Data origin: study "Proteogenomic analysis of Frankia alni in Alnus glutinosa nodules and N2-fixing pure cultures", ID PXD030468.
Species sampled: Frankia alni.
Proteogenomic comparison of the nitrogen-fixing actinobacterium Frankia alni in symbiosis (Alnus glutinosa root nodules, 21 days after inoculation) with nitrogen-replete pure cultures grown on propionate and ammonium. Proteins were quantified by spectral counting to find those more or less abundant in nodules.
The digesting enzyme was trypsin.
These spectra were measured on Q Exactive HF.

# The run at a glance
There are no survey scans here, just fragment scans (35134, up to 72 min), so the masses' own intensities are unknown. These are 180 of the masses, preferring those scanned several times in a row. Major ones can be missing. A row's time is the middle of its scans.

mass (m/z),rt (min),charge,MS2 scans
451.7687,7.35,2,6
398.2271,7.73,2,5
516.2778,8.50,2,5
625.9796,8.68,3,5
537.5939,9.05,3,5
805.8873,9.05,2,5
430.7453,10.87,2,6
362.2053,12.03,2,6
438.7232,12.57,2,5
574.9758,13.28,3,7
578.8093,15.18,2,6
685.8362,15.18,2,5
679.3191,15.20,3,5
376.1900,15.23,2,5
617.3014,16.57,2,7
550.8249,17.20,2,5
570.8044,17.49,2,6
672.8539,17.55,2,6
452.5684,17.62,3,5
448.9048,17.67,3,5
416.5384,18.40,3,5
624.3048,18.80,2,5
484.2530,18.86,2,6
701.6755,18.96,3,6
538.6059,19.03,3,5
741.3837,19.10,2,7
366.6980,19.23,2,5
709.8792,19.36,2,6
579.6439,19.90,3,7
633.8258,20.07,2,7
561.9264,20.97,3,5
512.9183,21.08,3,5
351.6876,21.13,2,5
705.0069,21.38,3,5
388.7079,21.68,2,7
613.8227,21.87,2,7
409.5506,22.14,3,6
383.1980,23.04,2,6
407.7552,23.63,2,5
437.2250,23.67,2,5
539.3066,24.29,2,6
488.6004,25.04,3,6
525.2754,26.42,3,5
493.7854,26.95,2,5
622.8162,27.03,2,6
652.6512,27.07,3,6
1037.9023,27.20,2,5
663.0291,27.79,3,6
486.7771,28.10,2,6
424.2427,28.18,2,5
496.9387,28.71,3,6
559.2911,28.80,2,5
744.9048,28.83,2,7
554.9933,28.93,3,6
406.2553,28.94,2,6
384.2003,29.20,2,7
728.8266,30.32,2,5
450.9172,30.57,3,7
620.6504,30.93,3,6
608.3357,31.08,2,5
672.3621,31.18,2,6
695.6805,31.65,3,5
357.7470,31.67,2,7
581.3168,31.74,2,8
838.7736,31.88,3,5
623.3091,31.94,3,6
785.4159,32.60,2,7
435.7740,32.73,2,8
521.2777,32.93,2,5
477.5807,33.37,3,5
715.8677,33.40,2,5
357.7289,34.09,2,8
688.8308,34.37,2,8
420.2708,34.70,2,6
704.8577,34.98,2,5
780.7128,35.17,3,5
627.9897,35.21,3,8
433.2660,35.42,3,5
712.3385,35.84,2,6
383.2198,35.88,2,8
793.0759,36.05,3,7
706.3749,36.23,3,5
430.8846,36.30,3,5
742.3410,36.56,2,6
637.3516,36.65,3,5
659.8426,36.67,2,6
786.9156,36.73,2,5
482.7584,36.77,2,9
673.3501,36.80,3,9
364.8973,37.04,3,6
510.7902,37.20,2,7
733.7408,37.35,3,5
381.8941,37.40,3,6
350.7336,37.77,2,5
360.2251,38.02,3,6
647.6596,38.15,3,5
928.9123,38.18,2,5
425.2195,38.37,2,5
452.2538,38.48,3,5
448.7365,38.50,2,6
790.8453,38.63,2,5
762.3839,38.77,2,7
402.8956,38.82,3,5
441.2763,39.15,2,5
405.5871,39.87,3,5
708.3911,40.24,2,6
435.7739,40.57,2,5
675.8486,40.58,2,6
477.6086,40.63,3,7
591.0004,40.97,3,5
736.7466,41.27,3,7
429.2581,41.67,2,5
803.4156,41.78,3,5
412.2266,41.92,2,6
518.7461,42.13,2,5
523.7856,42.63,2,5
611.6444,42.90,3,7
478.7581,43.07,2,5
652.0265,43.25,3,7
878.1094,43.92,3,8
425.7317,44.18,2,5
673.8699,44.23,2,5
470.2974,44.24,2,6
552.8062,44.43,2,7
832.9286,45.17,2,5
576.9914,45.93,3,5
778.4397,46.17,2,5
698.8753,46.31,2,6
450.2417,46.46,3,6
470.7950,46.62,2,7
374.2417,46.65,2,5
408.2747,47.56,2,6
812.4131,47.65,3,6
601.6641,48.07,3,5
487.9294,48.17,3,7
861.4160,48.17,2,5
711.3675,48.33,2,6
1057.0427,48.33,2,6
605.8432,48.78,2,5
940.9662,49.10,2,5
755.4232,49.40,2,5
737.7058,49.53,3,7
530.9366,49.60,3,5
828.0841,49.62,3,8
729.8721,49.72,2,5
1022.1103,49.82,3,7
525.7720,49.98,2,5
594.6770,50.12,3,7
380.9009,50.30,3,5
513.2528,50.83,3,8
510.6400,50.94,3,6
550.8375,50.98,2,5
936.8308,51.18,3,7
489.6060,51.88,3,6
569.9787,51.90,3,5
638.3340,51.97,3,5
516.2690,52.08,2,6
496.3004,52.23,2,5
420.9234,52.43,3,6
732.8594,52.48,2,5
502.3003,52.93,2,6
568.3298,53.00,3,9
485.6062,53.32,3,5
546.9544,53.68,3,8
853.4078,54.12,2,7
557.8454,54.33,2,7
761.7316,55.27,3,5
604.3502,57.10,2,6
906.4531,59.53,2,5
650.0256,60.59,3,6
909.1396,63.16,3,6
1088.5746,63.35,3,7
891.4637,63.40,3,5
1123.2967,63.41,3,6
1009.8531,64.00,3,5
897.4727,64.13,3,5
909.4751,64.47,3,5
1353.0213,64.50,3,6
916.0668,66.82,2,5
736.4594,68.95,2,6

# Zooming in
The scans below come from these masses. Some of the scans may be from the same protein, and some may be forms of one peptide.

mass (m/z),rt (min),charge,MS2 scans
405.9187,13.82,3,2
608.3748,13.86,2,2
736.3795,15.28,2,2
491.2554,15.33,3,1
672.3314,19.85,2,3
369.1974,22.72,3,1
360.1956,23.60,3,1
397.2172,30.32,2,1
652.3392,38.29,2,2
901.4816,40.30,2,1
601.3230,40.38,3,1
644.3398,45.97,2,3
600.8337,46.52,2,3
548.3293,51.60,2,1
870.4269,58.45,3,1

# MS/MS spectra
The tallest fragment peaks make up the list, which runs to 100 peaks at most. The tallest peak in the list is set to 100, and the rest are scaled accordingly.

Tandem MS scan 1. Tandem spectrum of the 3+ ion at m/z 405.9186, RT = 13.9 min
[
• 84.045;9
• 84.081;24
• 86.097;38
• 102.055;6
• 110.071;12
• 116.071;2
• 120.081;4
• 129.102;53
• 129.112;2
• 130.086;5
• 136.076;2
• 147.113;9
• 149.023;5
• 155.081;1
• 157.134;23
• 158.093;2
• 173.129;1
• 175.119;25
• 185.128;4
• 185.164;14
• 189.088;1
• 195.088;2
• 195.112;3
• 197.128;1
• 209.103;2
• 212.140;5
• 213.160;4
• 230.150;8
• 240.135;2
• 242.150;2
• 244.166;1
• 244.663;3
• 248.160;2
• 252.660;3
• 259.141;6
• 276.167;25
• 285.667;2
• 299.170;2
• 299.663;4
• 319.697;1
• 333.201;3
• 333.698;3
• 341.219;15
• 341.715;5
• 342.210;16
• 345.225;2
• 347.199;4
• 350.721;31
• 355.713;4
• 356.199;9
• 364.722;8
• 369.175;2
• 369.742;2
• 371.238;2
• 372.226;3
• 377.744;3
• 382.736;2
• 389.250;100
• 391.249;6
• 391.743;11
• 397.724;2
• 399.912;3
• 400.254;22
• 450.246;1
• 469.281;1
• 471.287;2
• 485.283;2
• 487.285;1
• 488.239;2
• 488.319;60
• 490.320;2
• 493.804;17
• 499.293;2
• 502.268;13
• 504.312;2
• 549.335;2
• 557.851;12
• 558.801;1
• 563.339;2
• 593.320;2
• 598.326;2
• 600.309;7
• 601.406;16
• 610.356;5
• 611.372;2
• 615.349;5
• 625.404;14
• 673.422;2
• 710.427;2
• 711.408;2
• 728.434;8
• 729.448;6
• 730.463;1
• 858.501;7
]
Assignment: TKKEQLVLTR
Conf.: very high
Source protein: Small ribosomal subunit protein uS2 (rpsB, Q0RDQ4)
Peak identities: 84.045 imm. E-H2O; 84.081 imm. K-NH3; 86.097 imm. L/I; 102.055 imm. E; 129.112 imm. R; 158.093 y1-NH3; 175.119 y1; 185.164 internal LV-CO; 212.140 b2-H2O; 213.160 internal LV; 230.150 b2; 242.150 internal QL; 244.663 y4²⁺; 259.141 y2-NH3; 276.167 y2; 299.170 b5-H2O²⁺; 299.663 b5-NH3²⁺; 341.219 b3-NH3; 355.713 b6-H2O²⁺; 364.722 b6²⁺; 371.238 y3-H2O; 372.226 y3-NH3; 389.250 y3; 399.912 precursor-H2O³⁺; 469.281 b4-H2O; 471.287 y4-NH3; 487.285 b4; 488.319 y4; 493.804 y8²⁺; 549.335 y9-NH3²⁺; 557.851 y9²⁺; 598.326 b5-NH3; 601.406 y5; 615.349 b5; 710.427 b6-H2O; 711.408 b6-NH3; 728.434 b6; 858.501 y7

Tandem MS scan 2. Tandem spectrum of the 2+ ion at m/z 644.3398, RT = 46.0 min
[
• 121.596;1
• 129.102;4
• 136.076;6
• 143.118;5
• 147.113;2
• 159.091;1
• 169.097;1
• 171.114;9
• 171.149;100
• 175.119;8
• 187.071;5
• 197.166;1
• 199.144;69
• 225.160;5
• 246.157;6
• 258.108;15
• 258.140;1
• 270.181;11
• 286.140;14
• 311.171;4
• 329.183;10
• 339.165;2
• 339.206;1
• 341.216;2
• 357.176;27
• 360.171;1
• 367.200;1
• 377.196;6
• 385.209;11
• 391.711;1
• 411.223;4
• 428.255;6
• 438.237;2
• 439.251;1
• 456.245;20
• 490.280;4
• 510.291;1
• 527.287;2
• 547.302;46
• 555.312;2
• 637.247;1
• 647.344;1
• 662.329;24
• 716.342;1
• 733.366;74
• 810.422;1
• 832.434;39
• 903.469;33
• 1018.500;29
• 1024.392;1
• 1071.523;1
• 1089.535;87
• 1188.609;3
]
Assignment: VVADAVADGLMAR
Conf.: very high
Source protein: Small ribosomal subunit protein uS2 (rpsB, Q0RDQ4)
Peak identities: 143.118 internal VA-CO; 171.114 internal VA; 171.149 a2; 175.119 y1; 187.071 internal AD; 199.144 b2; 246.157 y2; 258.108 internal ADA; 270.181 b3; 286.140 internal VAD; 357.176 internal VADA; 360.171 y3-NH3; 367.200 b4-H2O; 377.196 y3; 385.209 b4; 438.237 b5-H2O; 456.245 b5; 490.280 y4; 547.302 y5; 555.312 b6; 662.329 y6; 716.342 y7-NH3; 733.366 y7; 832.434 y8; 903.469 y9; 1018.500 y10; 1071.523 y11-H2O; 1089.535 y11; 1188.609 y12

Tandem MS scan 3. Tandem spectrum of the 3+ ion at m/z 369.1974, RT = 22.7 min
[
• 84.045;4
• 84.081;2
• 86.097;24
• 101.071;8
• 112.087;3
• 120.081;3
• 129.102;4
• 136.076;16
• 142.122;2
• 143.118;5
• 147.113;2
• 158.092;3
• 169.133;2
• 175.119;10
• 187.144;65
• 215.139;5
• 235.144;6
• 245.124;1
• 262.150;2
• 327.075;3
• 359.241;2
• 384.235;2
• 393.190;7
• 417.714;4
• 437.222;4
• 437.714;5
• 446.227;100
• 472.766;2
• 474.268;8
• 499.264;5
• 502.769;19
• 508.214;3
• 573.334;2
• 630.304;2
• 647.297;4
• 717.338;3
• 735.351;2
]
Assignment: TLGGIRDMSR
Conf.: very high
Source protein: Small ribosomal subunit protein uS2 (rpsB, Q0RDQ4)
Peak identities: 86.097 imm. L/I; 112.087 imm. R-NH3; 158.092 y1-NH3; 175.119 y1; 187.144 a2; 215.139 b2; 245.124 y2-NH3; 262.150 y2; 384.235 internal GGIR; 393.190 y3; 417.714 y7²⁺; 437.222 y8-H2O²⁺; 437.714 y8-NH3²⁺; 446.227 y8²⁺; 502.769 y9²⁺; 508.214 y4; 647.297 y5-NH3

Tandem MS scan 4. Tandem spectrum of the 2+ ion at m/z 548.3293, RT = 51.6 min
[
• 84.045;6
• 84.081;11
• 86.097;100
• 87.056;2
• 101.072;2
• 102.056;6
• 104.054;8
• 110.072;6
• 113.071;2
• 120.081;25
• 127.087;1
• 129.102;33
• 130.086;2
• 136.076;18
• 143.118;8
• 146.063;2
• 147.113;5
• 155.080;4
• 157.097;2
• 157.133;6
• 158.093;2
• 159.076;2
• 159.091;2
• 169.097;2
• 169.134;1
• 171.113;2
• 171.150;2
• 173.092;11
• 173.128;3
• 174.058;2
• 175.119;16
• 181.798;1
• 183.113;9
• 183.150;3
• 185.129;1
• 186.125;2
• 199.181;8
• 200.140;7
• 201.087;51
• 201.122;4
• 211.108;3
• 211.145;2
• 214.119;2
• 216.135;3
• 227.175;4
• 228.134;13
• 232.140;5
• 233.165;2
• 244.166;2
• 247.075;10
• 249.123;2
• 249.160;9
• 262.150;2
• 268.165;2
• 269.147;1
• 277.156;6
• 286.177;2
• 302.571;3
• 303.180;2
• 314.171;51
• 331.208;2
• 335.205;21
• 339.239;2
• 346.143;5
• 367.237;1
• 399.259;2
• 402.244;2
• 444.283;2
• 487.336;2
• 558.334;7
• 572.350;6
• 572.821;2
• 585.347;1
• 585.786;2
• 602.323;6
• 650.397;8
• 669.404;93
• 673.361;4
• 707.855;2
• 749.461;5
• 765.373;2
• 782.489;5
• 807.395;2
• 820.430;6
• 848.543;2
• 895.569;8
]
Assignment: AELLPGLVAGR
Conf.: very high
Source protein: Acyl-CoA dehydrogenase (FRAAL0379, Q0RTP3)
Peak identities: 84.045 imm. E-H2O; 86.097 imm. L/I; 102.056 imm. E; 127.087 internal PG-CO; 143.118 internal GL-CO; 155.080 internal PG; 158.093 y1-NH3; 171.113 internal GL; 173.092 a2; 175.119 y1; 183.150 internal LP-CO; 199.181 internal LL-CO; 201.087 b2; 211.145 internal LP; 227.175 internal LL; 228.134 internal VAG; 232.140 y2; 268.165 internal LPG; 286.177 a3; 303.180 y3; 314.171 b3; 335.205 y7²⁺; 367.237 internal PGLV; 402.244 y4; 572.350 y6; 669.404 y7; 782.489 y8; 895.569 y9

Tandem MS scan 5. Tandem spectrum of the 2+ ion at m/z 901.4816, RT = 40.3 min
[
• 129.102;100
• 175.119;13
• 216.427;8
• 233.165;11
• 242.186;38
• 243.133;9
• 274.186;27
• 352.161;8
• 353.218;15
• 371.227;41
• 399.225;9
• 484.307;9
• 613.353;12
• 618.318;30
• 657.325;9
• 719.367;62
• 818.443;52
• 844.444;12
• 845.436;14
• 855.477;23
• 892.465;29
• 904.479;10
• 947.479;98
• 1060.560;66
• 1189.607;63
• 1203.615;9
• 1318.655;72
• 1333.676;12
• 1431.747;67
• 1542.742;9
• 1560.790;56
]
Assignment: LKELEEIEVTGGTEVR
Conf.: very high
Source protein: Small ribosomal subunit protein uS2 (rpsB, Q0RDQ4)
Peak identities: 175.119 y1; 242.186 b2; 243.133 internal EL; 274.186 y2; 353.218 b3-H2O; 371.227 b3; 484.307 b4; 613.353 b5; 618.318 y6; 719.367 y7; 818.443 y8; 855.477 b7; 892.465 precursor-H2O²⁺; 947.479 y9; 1060.560 y10; 1189.607 y11; 1318.655 y12; 1431.747 y13; 1542.742 y14-H2O; 1560.790 y14

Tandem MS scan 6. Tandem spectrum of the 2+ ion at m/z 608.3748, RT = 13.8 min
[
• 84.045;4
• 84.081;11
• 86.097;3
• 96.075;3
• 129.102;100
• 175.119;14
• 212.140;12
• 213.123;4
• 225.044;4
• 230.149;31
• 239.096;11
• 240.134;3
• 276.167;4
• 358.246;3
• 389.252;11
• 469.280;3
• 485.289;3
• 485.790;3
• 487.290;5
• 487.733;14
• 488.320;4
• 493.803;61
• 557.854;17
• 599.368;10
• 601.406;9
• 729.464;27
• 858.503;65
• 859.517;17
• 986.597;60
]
Same neutral mass as scan 1, at another charge and at about the same time. The peaks in common include scan 1's y1, y2, y3, y4, y5, y7, y8²⁺ and y9²⁺.
Assignment: TKKEQLVLTR
Conf.: very high
Source protein: Small ribosomal subunit protein uS2 (rpsB, Q0RDQ4)
Peak identities: 84.045 imm. E-H2O; 84.081 imm. K-NH3; 86.097 imm. L/I; 175.119 y1; 212.140 b2-H2O; 213.123 b2-NH3; 230.149 b2; 276.167 y2; 358.246 b3; 389.252 y3; 469.280 b4-H2O; 485.289 y8-NH3²⁺; 485.790 y8-NH3²⁺+i; 487.290 b4; 488.320 y4; 493.803 y8²⁺; 557.854 y9²⁺; 599.368 precursor-H2O²⁺; 601.406 y5; 729.464 y6; 858.503 y7; 986.597 y8

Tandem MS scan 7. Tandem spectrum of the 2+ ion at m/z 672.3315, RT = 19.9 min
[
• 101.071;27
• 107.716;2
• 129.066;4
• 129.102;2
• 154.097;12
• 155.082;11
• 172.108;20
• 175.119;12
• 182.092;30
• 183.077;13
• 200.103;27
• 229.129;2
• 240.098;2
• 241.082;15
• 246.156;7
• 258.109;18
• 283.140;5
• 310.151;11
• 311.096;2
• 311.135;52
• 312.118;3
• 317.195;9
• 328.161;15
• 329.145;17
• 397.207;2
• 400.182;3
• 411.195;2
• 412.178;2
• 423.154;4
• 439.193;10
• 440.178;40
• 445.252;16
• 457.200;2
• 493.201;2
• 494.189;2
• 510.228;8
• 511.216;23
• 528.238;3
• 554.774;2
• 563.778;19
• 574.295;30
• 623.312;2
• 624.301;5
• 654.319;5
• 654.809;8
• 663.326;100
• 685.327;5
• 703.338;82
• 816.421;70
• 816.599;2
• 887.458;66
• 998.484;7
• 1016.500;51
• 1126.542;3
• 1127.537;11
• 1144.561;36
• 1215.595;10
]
Assignment: QAQEAIEEQAAR
Conf.: very high
Source protein: Small ribosomal subunit protein uS2 (rpsB, Q0RDQ4)
Peak identities: 101.071 a1; 172.108 a2; 175.119 y1; 182.092 b2-H2O; 183.077 b2-NH3; 200.103 b2; 229.129 y2-NH3; 240.098 internal QE-H2O; 246.156 y2; 258.109 internal QE; 310.151 b3-H2O; 311.135 b3-NH3; 317.195 y3; 328.161 b3; 329.145 internal AQE; 400.182 internal AQEA; 439.193 b4-H2O; 440.178 b4-NH3; 445.252 y4; 457.200 b4; 510.228 b5-H2O; 511.216 b5-NH3; 528.238 b5; 563.778 y10-H2O²⁺; 574.295 y5; 623.312 b6-H2O; 624.301 b6-NH3; 663.326 precursor-H2O²⁺; 685.327 y6-H2O; 703.338 y6; 816.421 y7; 887.458 y8; 998.484 y9-H2O; 1016.500 y9; 1126.542 y10-H2O; 1127.537 y10-NH3; 1144.561 y10; 1215.595 y11

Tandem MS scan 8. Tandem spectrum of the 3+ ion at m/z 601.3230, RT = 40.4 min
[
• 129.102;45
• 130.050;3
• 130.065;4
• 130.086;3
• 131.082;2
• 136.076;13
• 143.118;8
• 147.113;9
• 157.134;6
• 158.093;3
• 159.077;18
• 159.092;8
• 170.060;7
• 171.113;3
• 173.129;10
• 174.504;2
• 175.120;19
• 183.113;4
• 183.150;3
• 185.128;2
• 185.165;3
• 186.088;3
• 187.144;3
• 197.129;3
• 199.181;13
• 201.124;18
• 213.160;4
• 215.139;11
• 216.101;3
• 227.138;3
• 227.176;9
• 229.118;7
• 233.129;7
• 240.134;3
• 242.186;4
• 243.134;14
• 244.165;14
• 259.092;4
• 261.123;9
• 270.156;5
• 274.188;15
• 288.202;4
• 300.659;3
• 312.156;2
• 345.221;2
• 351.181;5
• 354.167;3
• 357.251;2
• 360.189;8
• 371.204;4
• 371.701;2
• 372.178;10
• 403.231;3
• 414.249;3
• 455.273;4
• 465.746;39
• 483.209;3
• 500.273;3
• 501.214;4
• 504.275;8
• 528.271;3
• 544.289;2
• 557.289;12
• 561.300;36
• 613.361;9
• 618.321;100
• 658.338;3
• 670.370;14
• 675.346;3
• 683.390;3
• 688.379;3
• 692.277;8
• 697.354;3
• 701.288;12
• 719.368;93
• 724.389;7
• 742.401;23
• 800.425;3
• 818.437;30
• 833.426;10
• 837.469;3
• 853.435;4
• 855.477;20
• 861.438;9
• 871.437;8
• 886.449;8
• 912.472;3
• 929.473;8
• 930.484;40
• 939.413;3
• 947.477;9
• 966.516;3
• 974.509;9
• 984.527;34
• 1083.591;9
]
The same neutral mass as scan 5, in a different charge state and at about the same time. Recurring here: that scan's b5, b7, y1, y2, y6, y7, y8 and y9.
Assignment: LKELEEIEVTGGTEVR
Conf.: very high
Source protein: Small ribosomal subunit protein uS2 (rpsB, Q0RDQ4)
Peak identities: 131.082 internal TG-CO; 158.093 y1-NH3; 159.077 internal TG; 173.129 internal VT-CO; 175.120 y1; 183.113 internal VT-H2O; 201.124 internal VT; 215.139 internal EL-CO; 229.118 internal EV; 242.186 b2; 243.134 internal EL; 259.092 internal EE; 274.188 y2; 300.659 y6-H2O²⁺; 351.181 y7-H2O²⁺; 354.167 internal ELE-H2O; 360.189 y7²⁺; 371.701 b6²⁺; 372.178 internal ELE; 403.231 y3; 500.273 internal KELE; 504.275 y4; 561.300 y5; 613.361 b5; 618.321 y6; 719.368 y7; 724.389 b6-H2O; 742.401 b6; 800.425 y8-H2O; 818.437 y8; 837.469 b7-H2O; 855.477 b7; 929.473 y9-H2O; 947.477 y9; 966.516 b8-H2O; 984.527 b8; 1083.591 b9

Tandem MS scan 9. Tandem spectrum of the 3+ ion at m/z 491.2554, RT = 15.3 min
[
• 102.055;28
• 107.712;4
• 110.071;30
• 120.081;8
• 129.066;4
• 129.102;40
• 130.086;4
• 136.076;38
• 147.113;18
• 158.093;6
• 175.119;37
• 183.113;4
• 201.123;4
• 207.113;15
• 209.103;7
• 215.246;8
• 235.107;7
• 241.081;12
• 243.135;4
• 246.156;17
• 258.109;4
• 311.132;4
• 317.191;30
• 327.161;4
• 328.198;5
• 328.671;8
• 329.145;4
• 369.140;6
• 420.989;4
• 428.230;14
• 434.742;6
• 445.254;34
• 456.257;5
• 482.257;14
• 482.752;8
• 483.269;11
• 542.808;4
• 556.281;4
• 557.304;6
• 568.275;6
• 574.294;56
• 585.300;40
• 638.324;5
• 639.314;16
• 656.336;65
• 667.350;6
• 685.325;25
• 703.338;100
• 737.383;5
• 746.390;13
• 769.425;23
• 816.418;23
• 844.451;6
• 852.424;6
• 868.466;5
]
Relative to scan 7, this peptide measures about 128.10 Da heavier. Recurring here: that scan's y1, y2, y3, y4, y5, y6 and y7. Shifted by that mass: that scan's b2 to 328.198 (b3 here), b3 to 456.257 (b4 here), b4 to 585.300 (b5 here), b5 to 656.336 (b6 here).
Assignment: KQAQEAIEEQAAR
Conf.: very high
Source protein: Small ribosomal subunit protein uS2 (rpsB, Q0RDQ4)
Peak identities: 102.055 imm. E; 120.081 b2-H2O²⁺; 158.093 y1-NH3; 175.119 y1; 243.135 internal IE; 246.156 y2; 258.109 internal QE; 317.191 y3; 328.198 b3; 328.671 b6²⁺; 329.145 internal AQE; 428.230 y4-NH3; 445.254 y4; 456.257 b4; 556.281 y5-H2O; 557.304 a5; 568.275 b5-NH3; 574.294 y5; 585.300 b5; 638.324 b6-H2O; 639.314 b6-NH3; 656.336 b6; 685.325 y6-H2O; 703.338 y6; 769.425 b7; 816.418 y7

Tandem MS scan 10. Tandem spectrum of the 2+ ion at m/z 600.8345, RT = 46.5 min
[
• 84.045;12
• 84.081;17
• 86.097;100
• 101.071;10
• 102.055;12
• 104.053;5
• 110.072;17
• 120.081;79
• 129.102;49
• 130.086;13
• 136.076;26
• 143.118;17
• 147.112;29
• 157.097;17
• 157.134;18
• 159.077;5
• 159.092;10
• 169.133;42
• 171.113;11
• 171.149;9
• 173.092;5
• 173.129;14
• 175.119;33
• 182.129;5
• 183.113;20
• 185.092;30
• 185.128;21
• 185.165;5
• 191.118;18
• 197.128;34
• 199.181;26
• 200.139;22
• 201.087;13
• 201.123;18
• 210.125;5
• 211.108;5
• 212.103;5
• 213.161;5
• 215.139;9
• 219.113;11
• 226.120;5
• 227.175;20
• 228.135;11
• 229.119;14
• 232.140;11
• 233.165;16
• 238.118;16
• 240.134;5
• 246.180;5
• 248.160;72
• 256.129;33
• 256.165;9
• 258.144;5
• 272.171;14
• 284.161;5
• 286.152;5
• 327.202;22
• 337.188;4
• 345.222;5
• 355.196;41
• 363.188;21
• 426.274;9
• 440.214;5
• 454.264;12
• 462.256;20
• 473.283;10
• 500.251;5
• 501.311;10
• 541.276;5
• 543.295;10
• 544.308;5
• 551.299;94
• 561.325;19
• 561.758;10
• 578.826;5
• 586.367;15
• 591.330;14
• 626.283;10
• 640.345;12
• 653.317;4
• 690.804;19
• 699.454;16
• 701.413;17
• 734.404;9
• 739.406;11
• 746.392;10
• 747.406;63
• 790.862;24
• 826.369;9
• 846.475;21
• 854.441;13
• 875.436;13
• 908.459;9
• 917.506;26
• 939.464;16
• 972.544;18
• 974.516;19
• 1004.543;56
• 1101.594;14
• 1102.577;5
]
Assignment: VPSAVWVVDTK
Conf.: very high
Source protein: Small ribosomal subunit protein uS2 (rpsB, Q0RDQ4)
Peak identities: 84.081 imm. K-NH3; 129.102 y1-H2O; 130.086 y1-NH3; 147.112 y1; 159.092 imm. W; 169.133 a2; 197.128 b2; 238.118 internal PSA-H2O; 240.134 internal SAV-H2O; 248.160 y2; 256.129 internal PSA; 256.165 a3; 258.144 internal SAV; 284.161 b3; 327.202 a4; 337.188 b4-H2O; 355.196 b4; 363.188 y3; 426.274 a5; 454.264 b5; 462.256 y4; 500.251 internal WVVD; 541.276 internal PSAVW; 551.299 y10²⁺; 561.325 y5; 640.345 b6; 739.406 b7; 747.406 y6; 846.475 y7; 917.506 y8; 1004.543 y9; 1101.594 y10

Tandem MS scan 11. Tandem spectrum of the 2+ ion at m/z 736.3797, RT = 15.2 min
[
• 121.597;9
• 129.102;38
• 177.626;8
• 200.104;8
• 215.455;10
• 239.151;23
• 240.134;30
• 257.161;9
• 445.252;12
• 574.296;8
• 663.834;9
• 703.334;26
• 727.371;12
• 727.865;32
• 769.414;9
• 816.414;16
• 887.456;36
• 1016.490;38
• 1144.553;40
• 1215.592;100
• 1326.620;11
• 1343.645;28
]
The same neutral mass as scan 9, in a different charge state and at about the same time. Shared peaks include that scan's b7, y4, y5, y6 and y7.
Assignment: KQAQEAIEEQAAR
Conf.: very high
Source protein: Small ribosomal subunit protein uS2 (rpsB, Q0RDQ4)
Peak identities: 200.104 internal QA; 239.151 b2-H2O; 240.134 b2-NH3; 257.161 b2; 445.252 y4; 574.296 y5; 703.334 y6; 727.371 precursor-H2O²⁺; 727.865 precursor-NH3²⁺; 769.414 b7; 816.414 y7; 887.456 y8; 1016.490 y9; 1144.553 y10; 1215.592 y11; 1326.620 y12-NH3; 1343.645 y12

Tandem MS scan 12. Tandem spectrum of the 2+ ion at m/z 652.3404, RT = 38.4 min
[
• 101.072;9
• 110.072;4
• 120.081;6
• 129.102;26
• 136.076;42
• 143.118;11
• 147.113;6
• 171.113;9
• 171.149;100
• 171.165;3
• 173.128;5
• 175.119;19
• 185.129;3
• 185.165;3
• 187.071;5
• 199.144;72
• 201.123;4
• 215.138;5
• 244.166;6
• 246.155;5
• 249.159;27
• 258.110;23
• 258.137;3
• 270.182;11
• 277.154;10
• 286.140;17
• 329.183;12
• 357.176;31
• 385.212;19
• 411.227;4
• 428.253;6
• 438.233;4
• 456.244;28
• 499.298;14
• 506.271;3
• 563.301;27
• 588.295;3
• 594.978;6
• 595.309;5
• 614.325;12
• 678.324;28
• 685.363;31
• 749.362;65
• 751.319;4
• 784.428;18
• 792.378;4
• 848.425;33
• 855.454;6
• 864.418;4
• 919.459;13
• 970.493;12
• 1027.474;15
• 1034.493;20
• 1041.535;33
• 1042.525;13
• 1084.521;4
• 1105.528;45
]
Against scan 2, this peptide measures about 16.00 Da heavier. Shared peaks include scan 2's b2, b3, b4, b5, y1 and y2. Moved by the same mass: that scan's y4 to 506.271, y5 to 563.301, y6 to 678.324, y7 to 749.362, y8 to 848.425.
Assignment: VVADAVADGLM[+15.9949]AR
Conf.: very high
Source protein: Small ribosomal subunit protein uS2 (rpsB, Q0RDQ4)
Peak identities: 143.118 internal VA-CO; 171.113 internal VA; 171.149 a2; 175.119 y1; 187.071 internal AD; 199.144 b2; 246.155 y2; 258.110 internal ADA; 270.182 b3; 286.140 internal VAD; 357.176 internal VADA; 385.212 b4; 428.253 a5; 438.233 b5-H2O; 456.244 b5; 499.298 y5-CH4SO; 506.271 y4; 563.301 y5; 614.325 y6-CH4SO; 678.324 y6; 685.363 y7-CH4SO; 749.362 y7; 784.428 y8-CH4SO; 848.425 y8; 919.459 y9; 970.493 y10-CH4SO; 1034.493 y10; 1041.535 y11-CH4SO; 1105.528 y11

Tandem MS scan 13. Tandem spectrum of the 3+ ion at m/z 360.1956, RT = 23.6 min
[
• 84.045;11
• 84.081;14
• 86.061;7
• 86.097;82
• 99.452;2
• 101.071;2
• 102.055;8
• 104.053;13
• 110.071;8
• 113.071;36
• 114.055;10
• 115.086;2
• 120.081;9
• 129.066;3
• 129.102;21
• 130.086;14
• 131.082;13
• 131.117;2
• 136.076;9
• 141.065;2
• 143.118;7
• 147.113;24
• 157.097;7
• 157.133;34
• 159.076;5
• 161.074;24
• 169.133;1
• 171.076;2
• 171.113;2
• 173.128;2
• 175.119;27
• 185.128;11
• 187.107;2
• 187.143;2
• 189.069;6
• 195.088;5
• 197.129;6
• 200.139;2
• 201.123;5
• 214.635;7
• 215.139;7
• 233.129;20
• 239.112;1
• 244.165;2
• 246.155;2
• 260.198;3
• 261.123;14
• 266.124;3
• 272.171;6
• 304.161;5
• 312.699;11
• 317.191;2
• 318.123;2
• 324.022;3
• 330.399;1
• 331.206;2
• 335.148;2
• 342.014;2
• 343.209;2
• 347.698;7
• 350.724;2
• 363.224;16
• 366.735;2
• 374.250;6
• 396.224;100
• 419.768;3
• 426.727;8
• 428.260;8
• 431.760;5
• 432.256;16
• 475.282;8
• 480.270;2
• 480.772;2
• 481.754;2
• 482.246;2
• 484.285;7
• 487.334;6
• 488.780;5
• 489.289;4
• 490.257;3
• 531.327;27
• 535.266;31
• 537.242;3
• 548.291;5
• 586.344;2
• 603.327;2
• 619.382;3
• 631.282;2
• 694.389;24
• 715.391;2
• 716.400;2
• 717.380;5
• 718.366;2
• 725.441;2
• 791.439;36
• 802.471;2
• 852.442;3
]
Assignment: VGMPYVKER
Conf.: very high
Source protein: Small ribosomal subunit protein uS2 (rpsB, Q0RDQ4)
Peak identities: 84.045 imm. E-H2O; 84.081 imm. K-NH3; 102.055 imm. E; 104.053 imm. M; 129.102 a2; 136.076 imm. Y; 157.097 b2; 175.119 y1; 304.161 y2; 347.698 y5²⁺; 396.224 y6²⁺; 432.256 y3; 490.257 y8²⁺; 531.327 y4; 694.389 y5; 791.439 y6

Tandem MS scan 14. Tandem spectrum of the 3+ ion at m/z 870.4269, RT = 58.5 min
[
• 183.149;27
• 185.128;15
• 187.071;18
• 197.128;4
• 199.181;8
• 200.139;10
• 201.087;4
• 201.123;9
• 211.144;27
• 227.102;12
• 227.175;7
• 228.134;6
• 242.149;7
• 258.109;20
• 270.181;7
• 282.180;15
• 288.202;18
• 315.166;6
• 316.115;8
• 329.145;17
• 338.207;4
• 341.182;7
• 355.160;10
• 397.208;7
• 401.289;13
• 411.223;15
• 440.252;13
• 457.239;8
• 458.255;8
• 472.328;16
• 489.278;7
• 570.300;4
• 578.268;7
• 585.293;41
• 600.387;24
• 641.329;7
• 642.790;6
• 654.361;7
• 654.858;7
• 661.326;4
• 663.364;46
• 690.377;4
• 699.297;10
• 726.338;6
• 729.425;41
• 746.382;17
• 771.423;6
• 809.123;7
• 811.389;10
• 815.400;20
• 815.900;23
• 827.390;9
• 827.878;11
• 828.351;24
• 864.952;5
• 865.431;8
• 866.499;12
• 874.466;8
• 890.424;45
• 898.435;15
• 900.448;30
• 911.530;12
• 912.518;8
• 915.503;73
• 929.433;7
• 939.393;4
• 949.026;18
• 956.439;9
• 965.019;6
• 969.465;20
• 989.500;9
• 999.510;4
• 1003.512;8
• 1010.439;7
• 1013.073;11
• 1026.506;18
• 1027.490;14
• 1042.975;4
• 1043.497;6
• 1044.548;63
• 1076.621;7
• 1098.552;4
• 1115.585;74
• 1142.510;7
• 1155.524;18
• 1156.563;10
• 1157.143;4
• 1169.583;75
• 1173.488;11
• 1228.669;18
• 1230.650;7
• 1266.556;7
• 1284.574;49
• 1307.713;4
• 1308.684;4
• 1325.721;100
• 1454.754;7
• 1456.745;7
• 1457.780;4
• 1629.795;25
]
Assignment: AADAKPEQSAGEEPLAEWEQALLR
Conf.: high
Source protein: Small ribosomal subunit protein uS2 (rpsB, Q0RDQ4)
Peak identities: 183.149 internal PL-CO; 185.128 internal LA; 187.071 internal AD; 199.181 internal LL-CO; 200.139 internal AK; 201.087 internal AE; 211.144 internal PL; 227.102 internal PE; 227.175 internal LL; 258.109 b3; 282.180 internal PLA; 288.202 y2; 315.166 internal DAK; 316.115 internal GEE; 329.145 b4; 355.160 internal PEQ; 401.289 y3; 411.223 internal EPLA; 457.239 b5; 458.255 y7²⁺; 472.328 y4; 578.268 b12²⁺; 600.387 y5; 642.790 b13²⁺; 654.361 y11-H2O²⁺; 654.858 y11-NH3²⁺; 663.364 y11²⁺; 729.425 y6; 811.389 b8; 898.435 b9; 915.503 y7; 969.465 b10; 1044.548 y8; 1098.552 y9-NH3; 1115.585 y9; 1155.524 b12; 1228.669 y10; 1266.556 b13-H2O; 1284.574 b13; 1307.713 y11-H2O; 1308.684 y11-NH3; 1325.721 y11; 1454.754 y12

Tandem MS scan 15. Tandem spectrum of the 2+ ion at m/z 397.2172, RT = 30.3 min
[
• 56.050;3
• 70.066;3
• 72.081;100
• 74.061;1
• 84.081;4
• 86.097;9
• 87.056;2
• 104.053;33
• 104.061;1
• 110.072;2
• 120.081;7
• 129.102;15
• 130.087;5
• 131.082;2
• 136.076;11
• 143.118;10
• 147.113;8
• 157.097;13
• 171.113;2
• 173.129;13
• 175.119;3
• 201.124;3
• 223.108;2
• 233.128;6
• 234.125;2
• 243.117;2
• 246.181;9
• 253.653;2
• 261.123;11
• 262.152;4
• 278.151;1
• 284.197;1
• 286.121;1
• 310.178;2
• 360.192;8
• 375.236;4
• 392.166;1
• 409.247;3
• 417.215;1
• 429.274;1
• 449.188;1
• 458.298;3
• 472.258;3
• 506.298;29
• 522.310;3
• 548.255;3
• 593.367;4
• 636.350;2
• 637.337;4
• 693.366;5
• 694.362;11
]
Compared with scan 13, this peptide measures about 285.15 Da lighter. Recurring here: scan 13's b2. Shifted by that mass, divided by the ion's charge: scan 13's y3 to 147.113 (y1 here), y4 to 246.181 (y2 here), y5 to 409.247 (y3 here), y6 to 506.298 (y4 here), y6²⁺ to 253.653 (y4²⁺ here).
Assignment: VGMPYVK
Conf.: very high
Source protein: Small ribosomal subunit protein uS2 (rpsB, Q0RDQ4)
Peak identities: 70.066 imm. P; 72.081 imm. V; 84.081 imm. K-NH3; 104.053 imm. M; 129.102 a2; 130.087 y1-NH3; 136.076 imm. Y; 147.113 y1; 157.097 b2; 233.128 internal PY-CO; 246.181 y2; 253.653 y4²⁺; 261.123 internal PY; 286.121 internal GMP; 360.192 internal PYV; 392.166 internal MPY; 409.247 y3; 449.188 internal GMPY; 506.298 y4; 548.255 b5; 637.337 y5; 694.362 y6

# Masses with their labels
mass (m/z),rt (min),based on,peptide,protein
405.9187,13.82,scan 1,TKKEQLVLTR,rpsB
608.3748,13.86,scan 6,TKKEQLVLTR,rpsB
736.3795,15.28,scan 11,KQAQEAIEEQAAR,rpsB
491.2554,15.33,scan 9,KQAQEAIEEQAAR,rpsB
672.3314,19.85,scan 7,QAQEAIEEQAAR,rpsB
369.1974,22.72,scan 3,TLGGIRDMSR,rpsB
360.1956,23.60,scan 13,VGMPYVKER,rpsB
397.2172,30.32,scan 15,VGMPYVK,rpsB
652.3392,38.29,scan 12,VVADAVADGLM[+15.9949]AR,rpsB
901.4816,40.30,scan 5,LKELEEIEVTGGTEVR,rpsB
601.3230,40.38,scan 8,LKELEEIEVTGGTEVR,rpsB
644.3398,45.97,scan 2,VVADAVADGLMAR,rpsB
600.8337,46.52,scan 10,VPSAVWVVDTK,rpsB
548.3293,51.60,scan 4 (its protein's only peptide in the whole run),AELLPGLVAGR,Acyl-CoA dehydrogenase (Q0RTP3) (rests on one peptide)
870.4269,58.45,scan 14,AADAKPEQSAGEEPLAEWEQALLR,rpsB

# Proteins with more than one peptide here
- Scans 1, 2, 3, 5, 6, 7, 8, 9, 10, 11, 12, 13, 14 and 15: 10 peptides of Small ribosomal subunit protein uS2 (rpsB, Q0RDQ4). These scans cover residues 74-95, 114-139, 147-167, 216-228 and 234-257 of its 291 residues.